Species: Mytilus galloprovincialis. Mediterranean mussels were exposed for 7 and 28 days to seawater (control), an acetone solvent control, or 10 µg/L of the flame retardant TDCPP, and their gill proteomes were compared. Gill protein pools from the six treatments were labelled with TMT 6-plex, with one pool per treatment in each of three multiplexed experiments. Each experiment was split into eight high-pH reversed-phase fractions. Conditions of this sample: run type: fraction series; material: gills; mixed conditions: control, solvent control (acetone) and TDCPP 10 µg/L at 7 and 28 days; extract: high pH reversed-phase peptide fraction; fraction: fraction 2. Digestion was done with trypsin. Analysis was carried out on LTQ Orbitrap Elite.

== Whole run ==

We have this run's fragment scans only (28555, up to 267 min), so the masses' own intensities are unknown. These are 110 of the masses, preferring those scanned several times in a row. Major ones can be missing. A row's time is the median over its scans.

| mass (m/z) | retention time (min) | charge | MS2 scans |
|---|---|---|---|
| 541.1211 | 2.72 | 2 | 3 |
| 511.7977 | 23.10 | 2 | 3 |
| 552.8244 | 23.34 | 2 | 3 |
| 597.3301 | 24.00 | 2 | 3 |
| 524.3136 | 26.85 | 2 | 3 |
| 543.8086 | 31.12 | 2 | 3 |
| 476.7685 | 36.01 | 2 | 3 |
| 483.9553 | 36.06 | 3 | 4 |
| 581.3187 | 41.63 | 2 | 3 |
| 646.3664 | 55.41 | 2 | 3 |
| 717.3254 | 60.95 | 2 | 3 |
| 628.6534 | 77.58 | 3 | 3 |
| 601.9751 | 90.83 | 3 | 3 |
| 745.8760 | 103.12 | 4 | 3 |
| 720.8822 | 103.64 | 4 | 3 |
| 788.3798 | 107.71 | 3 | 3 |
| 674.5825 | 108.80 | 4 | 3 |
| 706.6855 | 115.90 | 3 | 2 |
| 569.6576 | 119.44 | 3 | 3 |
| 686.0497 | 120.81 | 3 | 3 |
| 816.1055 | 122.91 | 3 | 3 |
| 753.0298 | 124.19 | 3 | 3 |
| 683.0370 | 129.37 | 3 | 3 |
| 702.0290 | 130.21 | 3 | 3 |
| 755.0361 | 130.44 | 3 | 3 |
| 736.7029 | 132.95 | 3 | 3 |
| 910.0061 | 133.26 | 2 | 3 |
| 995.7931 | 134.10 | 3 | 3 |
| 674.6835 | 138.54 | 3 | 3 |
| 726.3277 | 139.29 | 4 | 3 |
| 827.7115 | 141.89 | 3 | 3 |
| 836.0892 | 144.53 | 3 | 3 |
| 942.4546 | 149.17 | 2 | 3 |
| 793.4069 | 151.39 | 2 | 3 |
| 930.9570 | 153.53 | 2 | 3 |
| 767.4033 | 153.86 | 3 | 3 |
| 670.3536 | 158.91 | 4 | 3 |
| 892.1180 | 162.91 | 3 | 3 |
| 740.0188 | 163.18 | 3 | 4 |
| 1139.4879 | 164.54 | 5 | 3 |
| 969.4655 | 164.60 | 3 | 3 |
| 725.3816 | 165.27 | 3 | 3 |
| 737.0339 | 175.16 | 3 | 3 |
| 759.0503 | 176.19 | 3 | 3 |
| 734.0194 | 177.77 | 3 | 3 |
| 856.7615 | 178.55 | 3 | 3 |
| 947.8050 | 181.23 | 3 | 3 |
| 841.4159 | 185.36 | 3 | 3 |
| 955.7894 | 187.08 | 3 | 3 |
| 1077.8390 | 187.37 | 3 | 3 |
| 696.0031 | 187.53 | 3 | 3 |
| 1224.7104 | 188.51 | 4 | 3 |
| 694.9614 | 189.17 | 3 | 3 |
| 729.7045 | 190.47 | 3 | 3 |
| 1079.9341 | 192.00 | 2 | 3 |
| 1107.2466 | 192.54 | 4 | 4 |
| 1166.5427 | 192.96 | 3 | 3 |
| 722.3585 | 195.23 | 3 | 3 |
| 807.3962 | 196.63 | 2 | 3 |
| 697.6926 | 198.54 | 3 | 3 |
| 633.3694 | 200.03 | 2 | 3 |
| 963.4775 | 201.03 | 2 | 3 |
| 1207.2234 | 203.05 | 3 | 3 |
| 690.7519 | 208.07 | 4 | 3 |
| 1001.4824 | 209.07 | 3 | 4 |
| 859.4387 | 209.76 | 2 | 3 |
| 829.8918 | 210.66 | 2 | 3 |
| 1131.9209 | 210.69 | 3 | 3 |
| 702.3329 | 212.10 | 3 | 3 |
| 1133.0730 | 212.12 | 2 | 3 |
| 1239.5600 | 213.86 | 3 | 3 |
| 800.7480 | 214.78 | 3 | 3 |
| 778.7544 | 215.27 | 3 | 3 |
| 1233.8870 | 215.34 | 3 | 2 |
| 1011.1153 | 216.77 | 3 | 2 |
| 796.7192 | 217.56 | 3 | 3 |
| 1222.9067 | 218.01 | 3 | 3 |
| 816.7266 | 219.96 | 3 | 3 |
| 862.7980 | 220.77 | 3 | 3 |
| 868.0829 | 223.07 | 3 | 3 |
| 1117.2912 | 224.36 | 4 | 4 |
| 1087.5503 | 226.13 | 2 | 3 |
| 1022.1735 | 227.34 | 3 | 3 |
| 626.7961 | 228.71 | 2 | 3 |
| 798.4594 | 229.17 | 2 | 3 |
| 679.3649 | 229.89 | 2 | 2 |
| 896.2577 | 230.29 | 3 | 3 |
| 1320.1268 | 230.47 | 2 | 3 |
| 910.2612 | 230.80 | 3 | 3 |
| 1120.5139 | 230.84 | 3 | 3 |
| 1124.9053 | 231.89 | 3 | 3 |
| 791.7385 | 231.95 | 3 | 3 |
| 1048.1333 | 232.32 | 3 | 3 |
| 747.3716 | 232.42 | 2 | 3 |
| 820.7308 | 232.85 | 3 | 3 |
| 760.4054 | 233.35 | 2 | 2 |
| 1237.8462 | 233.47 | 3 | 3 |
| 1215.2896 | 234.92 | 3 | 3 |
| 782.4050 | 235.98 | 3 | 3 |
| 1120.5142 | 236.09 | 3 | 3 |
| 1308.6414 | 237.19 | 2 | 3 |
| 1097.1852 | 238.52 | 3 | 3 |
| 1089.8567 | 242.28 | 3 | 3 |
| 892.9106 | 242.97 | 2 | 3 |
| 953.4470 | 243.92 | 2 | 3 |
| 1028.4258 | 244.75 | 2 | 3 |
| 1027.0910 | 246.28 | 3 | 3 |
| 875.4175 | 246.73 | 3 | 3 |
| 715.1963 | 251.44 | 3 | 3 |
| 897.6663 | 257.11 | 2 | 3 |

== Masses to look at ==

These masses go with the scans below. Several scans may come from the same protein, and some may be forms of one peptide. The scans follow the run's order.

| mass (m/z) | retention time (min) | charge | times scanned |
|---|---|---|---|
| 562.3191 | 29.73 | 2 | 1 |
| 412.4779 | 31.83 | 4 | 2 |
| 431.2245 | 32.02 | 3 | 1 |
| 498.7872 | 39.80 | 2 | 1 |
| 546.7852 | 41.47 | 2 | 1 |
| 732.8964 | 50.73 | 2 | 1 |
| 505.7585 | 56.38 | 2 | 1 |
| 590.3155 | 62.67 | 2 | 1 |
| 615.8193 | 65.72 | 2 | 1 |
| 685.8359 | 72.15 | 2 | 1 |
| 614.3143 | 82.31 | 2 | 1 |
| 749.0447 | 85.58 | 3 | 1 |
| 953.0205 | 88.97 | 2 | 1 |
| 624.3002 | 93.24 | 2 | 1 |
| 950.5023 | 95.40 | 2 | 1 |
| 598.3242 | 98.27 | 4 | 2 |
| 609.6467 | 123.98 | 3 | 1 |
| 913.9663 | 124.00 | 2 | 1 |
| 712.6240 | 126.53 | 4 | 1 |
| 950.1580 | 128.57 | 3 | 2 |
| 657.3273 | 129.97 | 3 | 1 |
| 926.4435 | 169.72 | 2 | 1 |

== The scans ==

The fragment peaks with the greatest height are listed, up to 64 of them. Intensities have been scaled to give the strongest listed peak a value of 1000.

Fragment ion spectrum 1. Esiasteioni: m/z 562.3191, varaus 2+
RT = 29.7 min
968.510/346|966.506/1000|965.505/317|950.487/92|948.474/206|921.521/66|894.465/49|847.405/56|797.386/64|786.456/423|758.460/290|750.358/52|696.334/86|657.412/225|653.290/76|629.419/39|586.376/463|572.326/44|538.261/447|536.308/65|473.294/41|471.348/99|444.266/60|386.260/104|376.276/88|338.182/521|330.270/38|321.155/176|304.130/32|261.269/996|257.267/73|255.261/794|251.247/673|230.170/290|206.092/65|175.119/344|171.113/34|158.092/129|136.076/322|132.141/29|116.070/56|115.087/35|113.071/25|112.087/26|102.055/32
Best hit: LK[+229.1629]DAEYR (probable, 95%)
From: a variant or close relative of Tropomyosin (P91958)
Assigned peaks: 102.06 imm. E; 112.09 imm. R-NH3; 136.08 imm. Y; 158.09 y1-NH3; 175.12 y1; 230.17 intact tag; 321.16 y2-NH3; 338.18 y2; 471.35 b2; 538.26 y4; 586.38 b3; 629.42 a4; 653.29 y5; 657.41 b4; 758.46 a5; 786.46 b5

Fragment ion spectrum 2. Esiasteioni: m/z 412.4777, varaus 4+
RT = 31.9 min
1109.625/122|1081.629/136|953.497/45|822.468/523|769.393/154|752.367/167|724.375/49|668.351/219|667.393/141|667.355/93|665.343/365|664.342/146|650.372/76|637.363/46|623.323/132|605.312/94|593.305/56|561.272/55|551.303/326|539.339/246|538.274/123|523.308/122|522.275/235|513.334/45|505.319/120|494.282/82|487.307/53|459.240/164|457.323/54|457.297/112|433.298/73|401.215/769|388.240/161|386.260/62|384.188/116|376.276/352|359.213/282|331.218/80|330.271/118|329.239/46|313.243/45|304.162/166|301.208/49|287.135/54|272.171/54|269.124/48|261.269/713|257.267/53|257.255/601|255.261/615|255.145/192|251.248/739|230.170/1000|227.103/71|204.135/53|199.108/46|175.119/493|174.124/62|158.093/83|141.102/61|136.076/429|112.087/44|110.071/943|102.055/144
Best hit: [+229.1629]-EYTEK[+229.1629]HPER (confident, 99%)
From: Uncharacterized protein (MGAL_10B032242, A0A8B6H2V7)
Assigned peaks: 102.06 imm. E; 110.07 imm. H; 112.09 imm. R-NH3; 136.08 imm. Y; 158.09 y1-NH3; 175.12 y1; 230.17 intact tag; 287.14 y2-NH3; 304.16 y2; 331.22 a1; 359.21 b1; 384.19 y3-NH3; 401.22 y3; 494.28 a2; 522.28 b2; 538.27 y4; 605.31 b3-H2O; 623.32 b3; 724.38 a4; 752.37 b4; 1081.63 a5; 1109.63 b5

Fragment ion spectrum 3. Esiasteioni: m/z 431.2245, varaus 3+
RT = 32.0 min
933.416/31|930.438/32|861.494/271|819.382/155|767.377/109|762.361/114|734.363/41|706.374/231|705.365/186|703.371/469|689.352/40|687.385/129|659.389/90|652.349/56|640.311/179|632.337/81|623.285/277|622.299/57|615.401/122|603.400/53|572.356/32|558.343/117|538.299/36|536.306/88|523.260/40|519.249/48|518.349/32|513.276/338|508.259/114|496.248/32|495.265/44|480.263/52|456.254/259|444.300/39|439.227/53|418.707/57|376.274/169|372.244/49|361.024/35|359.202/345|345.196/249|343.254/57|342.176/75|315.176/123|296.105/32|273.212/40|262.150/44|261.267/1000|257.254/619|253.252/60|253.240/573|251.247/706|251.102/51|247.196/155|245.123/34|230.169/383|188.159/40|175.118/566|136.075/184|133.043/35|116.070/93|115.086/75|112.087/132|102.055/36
Best hit: [+229.1629]-DYDRGPPSR (confident, 99%)
From: Heterogeneous nuclear ribonucleoprotein G (MGAL_10B022968, A0A8B6DM48)
Assigned peaks: 112.09 imm. R-NH3; 136.08 imm. Y; 175.12 y1; 230.17 intact tag; 245.12 y2-NH3; 262.15 y2; 342.18 y3-NH3; 345.20 b1; 359.20 y3; 418.71 b5^2; 439.23 y4-NH3; 456.25 y4; 480.26 a2; 495.27 y5-H2O; 496.25 y5-NH3; 508.26 b2; 513.28 y5; 623.29 b3; 652.35 y6-NH3; 762.36 b4-NH3; 767.38 y7-NH3; 819.38 b5-NH3; 930.44 y8-NH3

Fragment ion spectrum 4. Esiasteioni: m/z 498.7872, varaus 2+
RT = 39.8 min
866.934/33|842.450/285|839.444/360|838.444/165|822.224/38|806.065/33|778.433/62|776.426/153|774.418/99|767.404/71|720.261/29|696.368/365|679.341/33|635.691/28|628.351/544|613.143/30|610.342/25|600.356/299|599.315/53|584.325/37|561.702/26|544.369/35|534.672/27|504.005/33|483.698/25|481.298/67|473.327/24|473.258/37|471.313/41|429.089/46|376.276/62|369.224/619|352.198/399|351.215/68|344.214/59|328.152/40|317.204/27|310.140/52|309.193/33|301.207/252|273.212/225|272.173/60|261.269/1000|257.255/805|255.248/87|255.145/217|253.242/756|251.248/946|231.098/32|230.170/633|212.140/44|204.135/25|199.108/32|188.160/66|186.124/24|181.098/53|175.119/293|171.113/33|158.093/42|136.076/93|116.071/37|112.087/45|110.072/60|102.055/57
Best hit: [+229.1629]-APTEPPR (probable, 85%); alternatively something unlisted (unlikely, 15%)
From: Fibronectin type-III domain-containing protein (MGAL_10B018343, A0A8B6G0F8)
Assigned peaks: 102.06 imm. E; 112.09 imm. R-NH3; 158.09 y1-NH3; 175.12 y1; 230.17 intact tag; 255.15 y2-NH3; 272.17 y2; 273.21 a1; 301.21 b1; 310.14 int PTE-H2O; 328.15 int PTE; 351.22 y3-H2O; 352.20 y3-NH3; 369.22 y3; 471.31 a3; 481.30 b3-H2O; 599.32 y5; 600.36 a4; 610.34 b4-H2O; 628.35 b4; 679.34 y6-NH3; 696.37 y6

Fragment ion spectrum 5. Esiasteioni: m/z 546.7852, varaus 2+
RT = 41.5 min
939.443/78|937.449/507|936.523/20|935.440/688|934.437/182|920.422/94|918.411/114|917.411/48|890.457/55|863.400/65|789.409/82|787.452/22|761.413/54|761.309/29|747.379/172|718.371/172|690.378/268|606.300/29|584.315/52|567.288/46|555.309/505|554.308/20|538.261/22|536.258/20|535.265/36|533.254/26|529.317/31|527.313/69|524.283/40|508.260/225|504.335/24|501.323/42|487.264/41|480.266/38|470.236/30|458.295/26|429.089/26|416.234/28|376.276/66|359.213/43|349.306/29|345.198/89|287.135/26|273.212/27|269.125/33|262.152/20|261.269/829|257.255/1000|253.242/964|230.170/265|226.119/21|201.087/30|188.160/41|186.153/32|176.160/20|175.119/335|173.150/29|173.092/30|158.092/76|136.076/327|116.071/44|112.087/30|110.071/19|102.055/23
Best hit: [+229.1629]-DYPPQSR as its M+1 isotope (probable, 90%)
From: Heterogeneous nuclear ribonucleoprotein G (MGAL_10B022968, A0A8B6DM48)
Assigned peaks: 112.09 imm. R-NH3; 136.08 imm. Y; 158.09 y1-NH3; 175.12 y1; 230.17 intact tag; 262.15 y2; 345.20 b1; 470.24 y4-NH3; 480.27 a2; 487.26 y4; 508.26 b2; 567.29 y5-NH3; 584.32 y5; 747.38 y6

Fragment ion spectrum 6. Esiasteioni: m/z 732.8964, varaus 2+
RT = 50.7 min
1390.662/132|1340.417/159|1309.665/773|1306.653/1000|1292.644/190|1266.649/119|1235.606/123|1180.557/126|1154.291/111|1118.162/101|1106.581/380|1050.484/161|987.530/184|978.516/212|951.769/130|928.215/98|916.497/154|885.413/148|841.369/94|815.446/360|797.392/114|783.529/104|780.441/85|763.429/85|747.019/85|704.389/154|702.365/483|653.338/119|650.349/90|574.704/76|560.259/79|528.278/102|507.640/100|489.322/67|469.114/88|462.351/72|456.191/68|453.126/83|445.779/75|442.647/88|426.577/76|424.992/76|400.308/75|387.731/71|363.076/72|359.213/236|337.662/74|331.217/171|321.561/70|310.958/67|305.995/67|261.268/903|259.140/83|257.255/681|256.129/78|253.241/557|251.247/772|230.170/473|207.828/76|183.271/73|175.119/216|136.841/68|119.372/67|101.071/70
Best hit: [+229.1629]-EQSQLTATTTR (confident, 99%)
From: Pre-mRNA-processing-splicing factor 8 (MGAL_10B064751, A0A8B6ECQ3)
Assigned peaks: 101.07 imm. Q; 175.12 y1; 230.17 intact tag; 259.14 y2-NH3; 331.22 a1; 359.21 b1; 650.35 y6; 702.37 b4; 763.43 y7; 815.45 b5; 916.50 b6; 978.52 y9; 987.53 b7; 1106.58 y10

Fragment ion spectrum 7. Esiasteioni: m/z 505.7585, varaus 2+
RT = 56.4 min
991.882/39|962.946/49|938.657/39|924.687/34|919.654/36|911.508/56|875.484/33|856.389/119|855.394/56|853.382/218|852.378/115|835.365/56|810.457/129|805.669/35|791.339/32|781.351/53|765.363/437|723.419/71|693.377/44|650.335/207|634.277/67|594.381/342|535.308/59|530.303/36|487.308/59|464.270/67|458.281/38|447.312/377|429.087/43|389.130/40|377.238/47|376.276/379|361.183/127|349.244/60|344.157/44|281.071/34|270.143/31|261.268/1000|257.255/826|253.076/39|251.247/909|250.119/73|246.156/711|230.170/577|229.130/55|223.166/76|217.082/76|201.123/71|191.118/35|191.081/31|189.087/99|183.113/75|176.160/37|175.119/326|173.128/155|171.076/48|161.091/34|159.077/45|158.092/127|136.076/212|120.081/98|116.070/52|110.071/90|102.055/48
Best hit: [+229.1629]-FSADDAR (confident, 98%)
From: Pre-mRNA-processing-splicing factor 8 (MGAL_10B064751, A0A8B6ECQ3)
Assigned peaks: 120.08 imm. F; 158.09 y1-NH3; 175.12 y1; 229.13 y2-NH3; 230.17 intact tag; 246.16 y2; 344.16 y3-NH3; 349.24 a1; 361.18 y3; 377.24 b1; 389.13 int SADD; 464.27 b2; 535.31 b3; 634.28 y6; 650.34 b4; 765.36 b5

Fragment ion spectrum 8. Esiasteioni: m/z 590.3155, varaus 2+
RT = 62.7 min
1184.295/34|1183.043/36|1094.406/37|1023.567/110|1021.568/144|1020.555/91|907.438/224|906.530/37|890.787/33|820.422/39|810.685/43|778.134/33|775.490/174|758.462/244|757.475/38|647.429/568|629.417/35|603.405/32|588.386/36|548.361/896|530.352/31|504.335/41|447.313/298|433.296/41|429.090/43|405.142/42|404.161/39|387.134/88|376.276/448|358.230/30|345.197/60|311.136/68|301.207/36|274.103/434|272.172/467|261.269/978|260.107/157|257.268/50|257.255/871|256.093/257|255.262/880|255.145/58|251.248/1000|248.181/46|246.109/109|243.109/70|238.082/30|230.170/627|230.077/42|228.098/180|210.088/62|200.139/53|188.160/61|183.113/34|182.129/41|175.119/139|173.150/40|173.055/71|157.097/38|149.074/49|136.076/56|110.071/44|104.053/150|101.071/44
Best hit: DGTMQVTAK[+229.1629] (confident, 99%)
From: Uncharacterized protein (MGAL_10B086790, A0A8B6C5U0)
Assigned peaks: 101.07 imm. Q; 104.05 imm. M; 173.06 b2; 230.17 intact tag; 246.11 a3; 256.09 b3-H2O; 274.10 b3; 376.28 y1; 387.13 b4-H2O; 405.14 b4; 447.31 y2; 530.35 y3-H2O; 548.36 y3; 629.42 y4-H2O; 647.43 y4; 757.48 y5-H2O; 758.46 y5-NH3; 775.49 y5; 906.53 y6

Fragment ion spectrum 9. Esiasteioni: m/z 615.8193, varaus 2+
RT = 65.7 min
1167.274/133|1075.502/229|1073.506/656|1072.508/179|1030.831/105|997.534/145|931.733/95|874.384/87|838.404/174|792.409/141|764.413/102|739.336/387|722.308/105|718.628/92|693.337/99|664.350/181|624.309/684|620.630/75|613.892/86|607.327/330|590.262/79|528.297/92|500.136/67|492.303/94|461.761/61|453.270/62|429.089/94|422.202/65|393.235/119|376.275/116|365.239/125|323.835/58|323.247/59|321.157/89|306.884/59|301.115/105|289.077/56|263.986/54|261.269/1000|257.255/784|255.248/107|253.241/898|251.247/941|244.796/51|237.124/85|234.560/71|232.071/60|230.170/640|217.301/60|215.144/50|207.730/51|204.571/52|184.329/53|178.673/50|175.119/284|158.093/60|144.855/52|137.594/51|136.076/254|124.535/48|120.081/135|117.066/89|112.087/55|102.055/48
Best hit: [+229.1629]-YVN[+0.9840]GQTYR (confident, 99%)
From: Pre-mRNA-processing-splicing factor 8 (MGAL_10B064751, A0A8B6ECQ3)
Assigned peaks: 112.09 imm. R-NH3; 136.08 imm. Y; 158.09 y1-NH3; 175.12 y1; 230.17 intact tag; 301.12 int N[+0.9840]GQ; 321.16 y2-NH3; 365.24 a1; 393.24 b1; 422.20 y3-NH3; 492.30 b2; 607.33 b3; 624.31 y5; 664.35 b4; 722.31 y6-NH3; 739.34 y6; 764.41 a5; 792.41 b5; 838.40 y7

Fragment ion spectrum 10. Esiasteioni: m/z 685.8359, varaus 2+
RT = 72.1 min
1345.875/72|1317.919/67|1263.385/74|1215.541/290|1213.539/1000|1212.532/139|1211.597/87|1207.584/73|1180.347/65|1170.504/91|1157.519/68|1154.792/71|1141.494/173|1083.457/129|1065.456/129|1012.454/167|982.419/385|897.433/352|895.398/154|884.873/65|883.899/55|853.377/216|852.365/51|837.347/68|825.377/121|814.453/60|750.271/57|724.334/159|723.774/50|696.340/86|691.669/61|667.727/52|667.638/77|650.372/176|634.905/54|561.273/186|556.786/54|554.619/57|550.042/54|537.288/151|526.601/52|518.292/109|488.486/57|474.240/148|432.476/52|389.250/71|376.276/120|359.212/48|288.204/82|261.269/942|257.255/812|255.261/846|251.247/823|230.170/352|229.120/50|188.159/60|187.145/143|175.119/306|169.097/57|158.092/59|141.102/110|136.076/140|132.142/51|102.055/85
Best hit: [+229.1629]-EDSYEETIR (confident, 99%)
From: Tropomyosin (P91958)
Assigned peaks: 102.06 imm. E; 136.08 imm. Y; 158.09 y1-NH3; 175.12 y1; 230.17 intact tag; 288.20 y2; 359.21 b1; 389.25 y3; 474.24 b2; 518.29 y4; 561.27 b3; 696.34 a4; 724.33 b4; 825.38 a5; 853.38 b5; 897.43 y7; 982.42 b6; 1012.45 y8; 1065.46 b7-H2O; 1083.46 b7

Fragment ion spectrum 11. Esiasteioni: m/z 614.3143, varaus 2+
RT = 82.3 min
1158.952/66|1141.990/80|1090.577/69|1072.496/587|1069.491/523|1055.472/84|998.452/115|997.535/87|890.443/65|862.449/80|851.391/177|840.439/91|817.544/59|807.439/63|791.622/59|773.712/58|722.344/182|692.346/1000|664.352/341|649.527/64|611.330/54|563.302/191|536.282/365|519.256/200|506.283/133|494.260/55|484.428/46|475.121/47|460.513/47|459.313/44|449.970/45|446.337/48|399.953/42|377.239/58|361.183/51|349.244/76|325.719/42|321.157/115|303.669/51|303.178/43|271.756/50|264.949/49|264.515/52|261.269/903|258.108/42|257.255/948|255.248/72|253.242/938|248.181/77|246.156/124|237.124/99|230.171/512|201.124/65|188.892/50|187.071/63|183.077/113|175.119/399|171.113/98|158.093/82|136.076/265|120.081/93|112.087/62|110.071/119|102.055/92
Best hit: [+229.1629]-FEGEPTYR (probable, 90%)
From: Uncharacterized protein (MGAL_10B032242, A0A8B6H2V7)
Assigned peaks: 102.06 imm. E; 112.09 imm. R-NH3; 120.08 imm. F; 136.08 imm. Y; 158.09 y1-NH3; 175.12 y1; 230.17 intact tag; 321.16 y2-NH3; 349.24 a1; 377.24 b1; 506.28 b2; 519.26 y4-NH3; 536.28 y4; 563.30 b3; 664.35 a4; 692.35 b4; 722.34 y6; 851.39 y7; 862.45 a6; 890.44 b6

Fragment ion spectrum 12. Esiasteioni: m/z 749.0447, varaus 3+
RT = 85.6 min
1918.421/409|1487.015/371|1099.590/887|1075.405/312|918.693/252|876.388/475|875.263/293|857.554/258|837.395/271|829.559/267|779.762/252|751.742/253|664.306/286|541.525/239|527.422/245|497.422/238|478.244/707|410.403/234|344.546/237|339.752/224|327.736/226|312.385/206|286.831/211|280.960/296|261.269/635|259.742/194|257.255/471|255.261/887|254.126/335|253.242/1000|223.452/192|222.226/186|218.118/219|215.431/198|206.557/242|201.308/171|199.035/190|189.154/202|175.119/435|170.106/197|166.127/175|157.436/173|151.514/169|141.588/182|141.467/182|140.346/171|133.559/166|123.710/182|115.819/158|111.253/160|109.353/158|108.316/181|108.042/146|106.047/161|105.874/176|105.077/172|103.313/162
Best hit: [+229.1629]-EADRLLGDNRPDADAMTR (probable, 90%)
From: Uncharacterized protein (MGAL_10B086790, A0A8B6C5U0)
Assigned peaks: 175.12 y1; 478.24 y4; 664.31 y6; 876.39 y8; 1099.59 b8

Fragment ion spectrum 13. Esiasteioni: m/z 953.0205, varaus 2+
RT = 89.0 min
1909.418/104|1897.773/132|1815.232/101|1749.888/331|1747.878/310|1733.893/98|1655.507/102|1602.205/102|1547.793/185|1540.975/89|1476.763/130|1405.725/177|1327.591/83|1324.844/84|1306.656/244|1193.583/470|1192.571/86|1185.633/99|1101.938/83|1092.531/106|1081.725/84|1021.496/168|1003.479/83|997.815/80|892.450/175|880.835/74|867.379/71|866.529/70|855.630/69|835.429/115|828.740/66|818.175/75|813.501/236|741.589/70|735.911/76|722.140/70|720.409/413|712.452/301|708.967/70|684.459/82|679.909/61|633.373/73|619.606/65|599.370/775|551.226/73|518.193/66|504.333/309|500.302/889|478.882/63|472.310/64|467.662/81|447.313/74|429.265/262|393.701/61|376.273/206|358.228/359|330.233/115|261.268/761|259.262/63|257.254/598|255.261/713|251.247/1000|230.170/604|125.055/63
Best hit: [+229.1629]-QAAVITAEGDSEGAK[+229.1629] (confident, 99%)
From: Prohibitin (MGAL_10B041228, A0A8B6G5S6)
Assigned peaks: 230.17 intact tag; 330.23 a1; 358.23 b1; 376.27 y1; 429.27 b2; 447.31 y2; 472.31 a3; 500.30 b3; 504.33 y3; 599.37 b4; 633.37 y4; 684.46 a5; 712.45 b5; 720.41 y5; 813.50 b6; 835.43 y6; 866.53 b7-H2O; 892.45 y7; 1003.48 y8-H2O; 1021.50 y8; 1092.53 y9; 1185.63 b10; 1193.58 y10; 1306.66 y11; 1405.73 y12; 1476.76 y13; 1547.79 y14

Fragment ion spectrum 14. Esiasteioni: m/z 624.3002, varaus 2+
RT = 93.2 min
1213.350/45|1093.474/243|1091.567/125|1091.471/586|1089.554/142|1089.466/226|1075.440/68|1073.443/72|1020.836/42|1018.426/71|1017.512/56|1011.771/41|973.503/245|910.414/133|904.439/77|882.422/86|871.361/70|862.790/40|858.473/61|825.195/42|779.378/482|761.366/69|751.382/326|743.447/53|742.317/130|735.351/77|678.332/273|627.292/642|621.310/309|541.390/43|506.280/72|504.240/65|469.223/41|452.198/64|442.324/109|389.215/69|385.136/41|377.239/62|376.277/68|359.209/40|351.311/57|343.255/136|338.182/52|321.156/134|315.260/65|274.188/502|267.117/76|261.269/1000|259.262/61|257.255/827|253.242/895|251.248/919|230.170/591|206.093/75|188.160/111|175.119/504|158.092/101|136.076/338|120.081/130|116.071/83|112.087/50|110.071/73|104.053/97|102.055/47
Best hit: [+229.1629]-FEDGTMYR (confident, 99%)
From: Uncharacterized protein (MGAL_10B032242, A0A8B6H2V7)
Assigned peaks: 102.06 imm. E; 104.05 imm. M; 112.09 imm. R-NH3; 120.08 imm. F; 136.08 imm. Y; 158.09 y1-NH3; 175.12 y1; 230.17 intact tag; 321.16 y2-NH3; 338.18 y2; 377.24 b1; 452.20 y3-NH3; 469.22 y3; 506.28 b2; 621.31 b3; 627.29 y5; 678.33 b4; 742.32 y6; 751.38 a5; 761.37 b5-H2O; 779.38 b5; 871.36 y7; 882.42 a6; 910.41 b6

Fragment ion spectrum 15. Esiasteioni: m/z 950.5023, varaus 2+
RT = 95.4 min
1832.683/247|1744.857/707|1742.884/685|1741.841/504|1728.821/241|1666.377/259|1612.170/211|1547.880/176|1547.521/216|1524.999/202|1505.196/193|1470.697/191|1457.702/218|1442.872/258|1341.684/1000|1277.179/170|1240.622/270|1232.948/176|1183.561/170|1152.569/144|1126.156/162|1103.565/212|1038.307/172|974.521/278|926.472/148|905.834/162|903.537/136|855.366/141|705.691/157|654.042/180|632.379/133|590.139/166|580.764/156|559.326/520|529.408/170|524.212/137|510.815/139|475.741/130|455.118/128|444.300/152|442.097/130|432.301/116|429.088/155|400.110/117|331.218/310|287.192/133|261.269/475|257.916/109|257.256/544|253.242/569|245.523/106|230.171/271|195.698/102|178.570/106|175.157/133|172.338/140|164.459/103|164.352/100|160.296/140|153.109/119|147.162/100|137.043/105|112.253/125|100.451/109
Best hit: [+229.1629]-TIDTHEQEIQSLTR (confident, 99%)
From: a variant or close relative of Tropomyosin (P91958)
Assigned peaks: 230.17 intact tag; 331.22 b1; 444.30 b2; 559.33 b3; 926.47 b6; 974.52 y8; 1103.57 y9; 1240.62 y10

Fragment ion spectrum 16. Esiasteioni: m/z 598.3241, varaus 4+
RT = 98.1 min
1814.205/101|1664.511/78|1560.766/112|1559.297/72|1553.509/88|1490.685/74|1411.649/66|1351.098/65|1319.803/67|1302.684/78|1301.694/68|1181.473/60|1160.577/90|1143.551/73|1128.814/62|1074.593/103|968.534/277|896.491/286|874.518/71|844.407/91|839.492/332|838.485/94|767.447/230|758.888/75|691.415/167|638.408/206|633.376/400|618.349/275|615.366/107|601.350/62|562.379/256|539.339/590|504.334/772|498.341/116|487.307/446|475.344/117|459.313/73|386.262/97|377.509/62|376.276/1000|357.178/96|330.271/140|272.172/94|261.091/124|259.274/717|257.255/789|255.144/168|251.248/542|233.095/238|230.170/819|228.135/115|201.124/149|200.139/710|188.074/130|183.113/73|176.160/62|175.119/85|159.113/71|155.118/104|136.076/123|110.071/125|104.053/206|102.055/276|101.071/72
Best hit: MEK[+229.1629]ENALDRAEQLEQK[+229.1629] (confident, 99%)
From: Tropomyosin (P91958)
Assigned peaks: 101.07 imm. Q; 102.06 imm. E; 104.05 imm. M; 230.17 intact tag; 233.10 a2; 261.09 b2; 376.28 y1; 487.31 y2-NH3; 504.33 y2; 601.35 int K[+229.1629]EN; 615.37 y3-H2O; 618.35 b3; 633.38 y3; 758.89 b11^2; 844.41 b5-NH3; 874.52 y5; 1074.59 y7; 1143.55 b8-NH3; 1160.58 b8

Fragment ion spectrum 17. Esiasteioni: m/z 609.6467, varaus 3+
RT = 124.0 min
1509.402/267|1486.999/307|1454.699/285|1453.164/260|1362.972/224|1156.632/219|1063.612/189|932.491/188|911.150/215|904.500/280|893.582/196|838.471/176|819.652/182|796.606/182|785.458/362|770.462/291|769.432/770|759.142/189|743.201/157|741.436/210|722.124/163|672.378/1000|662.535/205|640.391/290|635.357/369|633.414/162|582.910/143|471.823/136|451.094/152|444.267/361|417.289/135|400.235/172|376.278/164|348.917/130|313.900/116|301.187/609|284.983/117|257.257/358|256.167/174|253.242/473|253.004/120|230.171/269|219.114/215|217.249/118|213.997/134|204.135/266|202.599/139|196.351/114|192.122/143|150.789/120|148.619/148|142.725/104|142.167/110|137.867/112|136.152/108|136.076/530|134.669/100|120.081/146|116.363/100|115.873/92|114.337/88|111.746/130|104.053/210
Best hit: [+229.1629]-DVPVEYMEGDSK[+229.1629] (confident, 99%)
From: Protein TBATA (MGAL_10B048686, A0A8B6BVV3)
Assigned peaks: 104.05 imm. M; 136.08 imm. Y; 230.17 intact tag; 376.28 y1; 444.27 b2; 635.36 y4; 640.39 b4; 741.44 a5; 769.43 b5; 904.50 a6; 932.49 b6

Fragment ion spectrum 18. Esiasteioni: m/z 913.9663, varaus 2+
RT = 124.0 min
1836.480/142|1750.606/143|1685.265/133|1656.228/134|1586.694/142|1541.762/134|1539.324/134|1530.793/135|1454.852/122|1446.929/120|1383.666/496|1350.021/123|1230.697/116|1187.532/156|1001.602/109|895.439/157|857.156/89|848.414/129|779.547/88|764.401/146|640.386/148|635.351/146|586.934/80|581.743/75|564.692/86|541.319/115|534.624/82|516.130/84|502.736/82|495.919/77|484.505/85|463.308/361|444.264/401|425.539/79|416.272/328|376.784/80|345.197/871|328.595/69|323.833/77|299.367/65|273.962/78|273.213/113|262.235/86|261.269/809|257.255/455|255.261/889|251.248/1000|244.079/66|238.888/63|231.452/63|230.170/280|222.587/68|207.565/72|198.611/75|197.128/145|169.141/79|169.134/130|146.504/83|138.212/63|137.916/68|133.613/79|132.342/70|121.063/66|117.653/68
The same neutral mass as scan 17, at another charge and at about the same time. Recurring here: scan 17's b2, b4 and y4.
Best hit: [+229.1629]-DVPVEYMEGDSK[+229.1629] (confident, 99%)
From: Protein TBATA (MGAL_10B048686, A0A8B6BVV3)
Assigned peaks: 230.17 intact tag; 345.20 b1; 416.27 a2; 444.26 b2; 463.31 y2; 541.32 b3; 635.35 y4; 640.39 b4; 764.40 y5; 895.44 y6; 1383.67 y10

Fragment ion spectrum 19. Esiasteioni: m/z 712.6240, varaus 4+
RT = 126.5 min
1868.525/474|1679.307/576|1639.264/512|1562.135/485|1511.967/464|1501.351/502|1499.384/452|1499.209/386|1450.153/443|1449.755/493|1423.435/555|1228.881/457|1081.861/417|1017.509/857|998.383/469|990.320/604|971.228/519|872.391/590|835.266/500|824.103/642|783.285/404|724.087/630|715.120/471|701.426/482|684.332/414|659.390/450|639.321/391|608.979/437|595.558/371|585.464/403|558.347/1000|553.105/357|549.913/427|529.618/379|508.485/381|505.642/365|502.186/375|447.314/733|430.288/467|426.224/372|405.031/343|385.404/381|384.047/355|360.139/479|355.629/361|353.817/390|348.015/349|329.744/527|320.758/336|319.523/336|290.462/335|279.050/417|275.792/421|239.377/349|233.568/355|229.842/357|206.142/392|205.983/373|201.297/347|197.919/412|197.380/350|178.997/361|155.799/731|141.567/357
Best hit: [+229.1629]-SIQTENDLDNTQTQLQDVQAK[+229.1629] (probable, 90%)
From: Tropomyosin (P91958)
Assigned peaks: 430.29 b2; 447.31 y2; 558.35 b3; 659.39 b4; 1017.51 b7

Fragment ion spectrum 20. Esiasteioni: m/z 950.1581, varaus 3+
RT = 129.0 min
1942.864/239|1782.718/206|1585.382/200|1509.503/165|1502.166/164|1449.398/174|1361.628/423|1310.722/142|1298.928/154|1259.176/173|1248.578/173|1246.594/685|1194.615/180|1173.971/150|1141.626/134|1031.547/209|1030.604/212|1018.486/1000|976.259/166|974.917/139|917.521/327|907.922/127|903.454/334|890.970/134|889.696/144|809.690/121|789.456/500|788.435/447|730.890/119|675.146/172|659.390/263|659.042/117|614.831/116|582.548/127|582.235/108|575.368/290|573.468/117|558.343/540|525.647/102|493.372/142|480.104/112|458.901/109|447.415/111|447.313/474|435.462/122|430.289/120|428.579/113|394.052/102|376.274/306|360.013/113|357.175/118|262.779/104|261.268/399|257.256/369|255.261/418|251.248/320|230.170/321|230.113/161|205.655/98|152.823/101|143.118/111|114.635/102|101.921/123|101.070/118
Against scan 19, this peptide measures about 0.99 Da heavier. The peaks in common include scan 19's b2, b3, b4 and y2. Moved by the same mass: that scan's b7 to 1018.49.
Best hit: [+229.1629]-SIQTEN[+0.9840]DLDNTQTQLQDVQAK[+229.1629] (confident, 99%)
From: Tropomyosin (P91958)
Assigned peaks: 101.07 imm. Q; 230.11 int QT; 230.17 intact tag; 357.18 int LQD; 376.27 y1; 430.29 b2; 447.31 y2; 558.34 b3; 575.37 y3; 659.39 b4; 788.44 b5; 789.46 y5; 903.45 b6; 917.52 y6; 1018.49 b7; 1030.60 y7; 1141.63 y8-NH3; 1246.59 b9

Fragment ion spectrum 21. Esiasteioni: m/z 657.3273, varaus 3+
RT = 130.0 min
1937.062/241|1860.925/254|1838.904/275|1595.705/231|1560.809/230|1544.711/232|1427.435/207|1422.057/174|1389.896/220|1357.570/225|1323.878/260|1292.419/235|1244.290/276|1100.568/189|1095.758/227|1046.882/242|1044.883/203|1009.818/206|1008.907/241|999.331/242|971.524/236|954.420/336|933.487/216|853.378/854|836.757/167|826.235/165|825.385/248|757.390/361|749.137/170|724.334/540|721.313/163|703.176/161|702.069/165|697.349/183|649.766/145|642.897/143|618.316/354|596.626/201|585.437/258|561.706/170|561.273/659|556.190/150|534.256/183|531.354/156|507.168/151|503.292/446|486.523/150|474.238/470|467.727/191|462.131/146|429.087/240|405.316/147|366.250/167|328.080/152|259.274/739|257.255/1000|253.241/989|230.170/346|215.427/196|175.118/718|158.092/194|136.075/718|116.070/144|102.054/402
Compared with scan 10, this peptide measures about 599.30 Da heavier. Shared peaks include scan 10's b2, b3, b4, b5 and y1.
Best hit: [+229.1629]-EDSYEETIRDLTNR (confident, 98%)
From: Tropomyosin (P91958)
Assigned peaks: 102.05 imm. E; 136.08 imm. Y; 158.09 y1-NH3; 175.12 y1; 230.17 intact tag; 474.24 b2; 503.29 y4; 561.27 b3; 618.32 y5; 724.33 b4; 757.39 y6-NH3; 825.39 a5; 853.38 b5; 971.52 y8-NH3; 1100.57 y9-NH3

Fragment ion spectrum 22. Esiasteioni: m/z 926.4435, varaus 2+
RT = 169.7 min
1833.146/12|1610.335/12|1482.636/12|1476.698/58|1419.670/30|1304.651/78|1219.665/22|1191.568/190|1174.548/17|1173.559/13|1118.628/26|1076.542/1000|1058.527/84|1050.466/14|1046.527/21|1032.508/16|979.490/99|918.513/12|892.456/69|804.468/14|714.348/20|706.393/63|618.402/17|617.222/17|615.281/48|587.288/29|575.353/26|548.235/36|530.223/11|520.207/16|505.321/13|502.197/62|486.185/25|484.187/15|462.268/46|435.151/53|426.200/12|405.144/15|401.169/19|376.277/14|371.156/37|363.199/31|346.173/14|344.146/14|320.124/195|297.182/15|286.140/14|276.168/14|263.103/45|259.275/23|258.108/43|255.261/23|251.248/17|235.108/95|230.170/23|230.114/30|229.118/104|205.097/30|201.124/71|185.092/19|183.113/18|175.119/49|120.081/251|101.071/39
Best hit: LDFGDIDPSGEMIVSTR (confident, 99%)
From: Creatine kinase (MGAL_10B039074, A0A8B6G3F1)
Assigned peaks: 120.08 imm. F; 175.12 y1; 185.09 int PS; 201.12 a2; 205.10 int FG; 229.12 b2; 235.11 int DF-CO; 263.10 int DF; 276.17 y2; 286.14 int GDI; 320.12 int DFG; 344.15 int DID; 346.17 y3-NH3; 363.20 y3; 371.16 int PSGE; 401.17 int GDID; 405.14 int SGEM; 435.15 int DFGD; 462.27 y4; 502.20 int PSGEM; 530.22 b5-H2O; 548.24 b5; 575.35 y5; 587.29 y11-H2O^2; 615.28 int PSGEMI; 706.39 y6; 892.46 y8; 979.49 y9; 1058.53 y10-H2O; 1076.54 y10; 1173.56 y11-H2O; 1174.55 y11-NH3; 1191.57 y11; 1304.65 y12; 1419.67 y13; 1476.70 y14

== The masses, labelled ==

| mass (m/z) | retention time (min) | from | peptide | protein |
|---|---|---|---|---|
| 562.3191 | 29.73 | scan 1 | LK[+229.1629]DAEYR | a variant or close relative of Tropomyosin (P91958) |
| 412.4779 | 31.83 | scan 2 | [+229.1629]-EYTEK[+229.1629]HPER | Uncharacterized protein (A0A8B6H2V7) |
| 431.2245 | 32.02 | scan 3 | [+229.1629]-DYDRGPPSR | Heterogeneous nuclear ribonucleoprotein G (A0A8B6DM48) |
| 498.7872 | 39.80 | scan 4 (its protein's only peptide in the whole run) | [+229.1629]-APTEPPR | Fibronectin type-III domain-containing protein (A0A8B6G0F8) (rests on one peptide) |
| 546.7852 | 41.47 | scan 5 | [+229.1629]-DYPPQSR as its M+1 isotope | Heterogeneous nuclear ribonucleoprotein G (A0A8B6DM48) |
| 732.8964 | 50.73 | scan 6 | [+229.1629]-EQSQLTATTTR | Pre-mRNA-processing-splicing factor 8 (A0A8B6ECQ3) |
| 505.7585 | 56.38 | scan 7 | [+229.1629]-FSADDAR | Pre-mRNA-processing-splicing factor 8 (A0A8B6ECQ3) |
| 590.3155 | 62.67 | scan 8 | DGTMQVTAK[+229.1629] | Uncharacterized protein (A0A8B6C5U0) |
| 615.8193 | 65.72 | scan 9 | [+229.1629]-YVN[+0.9840]GQTYR | Pre-mRNA-processing-splicing factor 8 (A0A8B6ECQ3) |
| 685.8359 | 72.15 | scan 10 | [+229.1629]-EDSYEETIR | Tropomyosin (P91958) |
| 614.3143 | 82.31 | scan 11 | [+229.1629]-FEGEPTYR | Uncharacterized protein (A0A8B6H2V7) |
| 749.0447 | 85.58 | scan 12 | [+229.1629]-EADRLLGDNRPDADAMTR | Uncharacterized protein (A0A8B6C5U0) |
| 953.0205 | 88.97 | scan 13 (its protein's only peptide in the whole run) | [+229.1629]-QAAVITAEGDSEGAK[+229.1629] | Prohibitin (A0A8B6G5S6) (rests on one peptide) |
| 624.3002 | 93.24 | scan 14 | [+229.1629]-FEDGTMYR | Uncharacterized protein (A0A8B6H2V7) |
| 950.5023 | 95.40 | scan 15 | [+229.1629]-TIDTHEQEIQSLTR | a variant or close relative of Tropomyosin (P91958) |
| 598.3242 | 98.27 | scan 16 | MEK[+229.1629]ENALDRAEQLEQK[+229.1629] | Tropomyosin (P91958) |
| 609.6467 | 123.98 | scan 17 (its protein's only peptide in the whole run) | [+229.1629]-DVPVEYMEGDSK[+229.1629] | Protein TBATA (A0A8B6BVV3) (rests on one peptide) |
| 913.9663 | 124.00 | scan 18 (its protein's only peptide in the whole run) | [+229.1629]-DVPVEYMEGDSK[+229.1629] | Protein TBATA (A0A8B6BVV3) (rests on one peptide) |
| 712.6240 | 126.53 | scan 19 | [+229.1629]-SIQTENDLDNTQTQLQDVQAK[+229.1629] | Tropomyosin (P91958) |
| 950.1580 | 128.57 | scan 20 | [+229.1629]-SIQTEN[+0.9840]DLDNTQTQLQDVQAK[+229.1629] | Tropomyosin (P91958) |
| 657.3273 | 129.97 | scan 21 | [+229.1629]-EDSYEETIRDLTNR | Tropomyosin (P91958) |
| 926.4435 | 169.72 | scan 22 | LDFGDIDPSGEMIVSTR | Creatine kinase (A0A8B6G3F1) |

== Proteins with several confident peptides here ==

- Scans 1, 10, 15, 16, 19, 20 and 21: 6 peptides of Tropomyosin (P91958) or of its close relatives.
- Scans 2, 11 and 14: 3 peptides of Uncharacterized protein (MGAL_10B032242, A0A8B6H2V7). These scans cover residues 104-112, 128-135 and 397-404 of its 455 residues.
- Scans 3 and 5: 2 peptides of Heterogeneous nuclear ribonucleoprotein G (MGAL_10B022968, A0A8B6DM48). These scans cover residues 349-355 and 370-378 of its 592 residues.
- Scans 6, 7 and 9: 3 peptides of Pre-mRNA-processing-splicing factor 8 (MGAL_10B064751, A0A8B6ECQ3). These scans cover residues 213-220, 1095-1101 and 2029-2039 of its 2329 residues.
- Scans 8 and 12: 2 peptides of Uncharacterized protein (MGAL_10B086790, A0A8B6C5U0). These scans cover residues 11-19 and 65-82 of its 209 residues.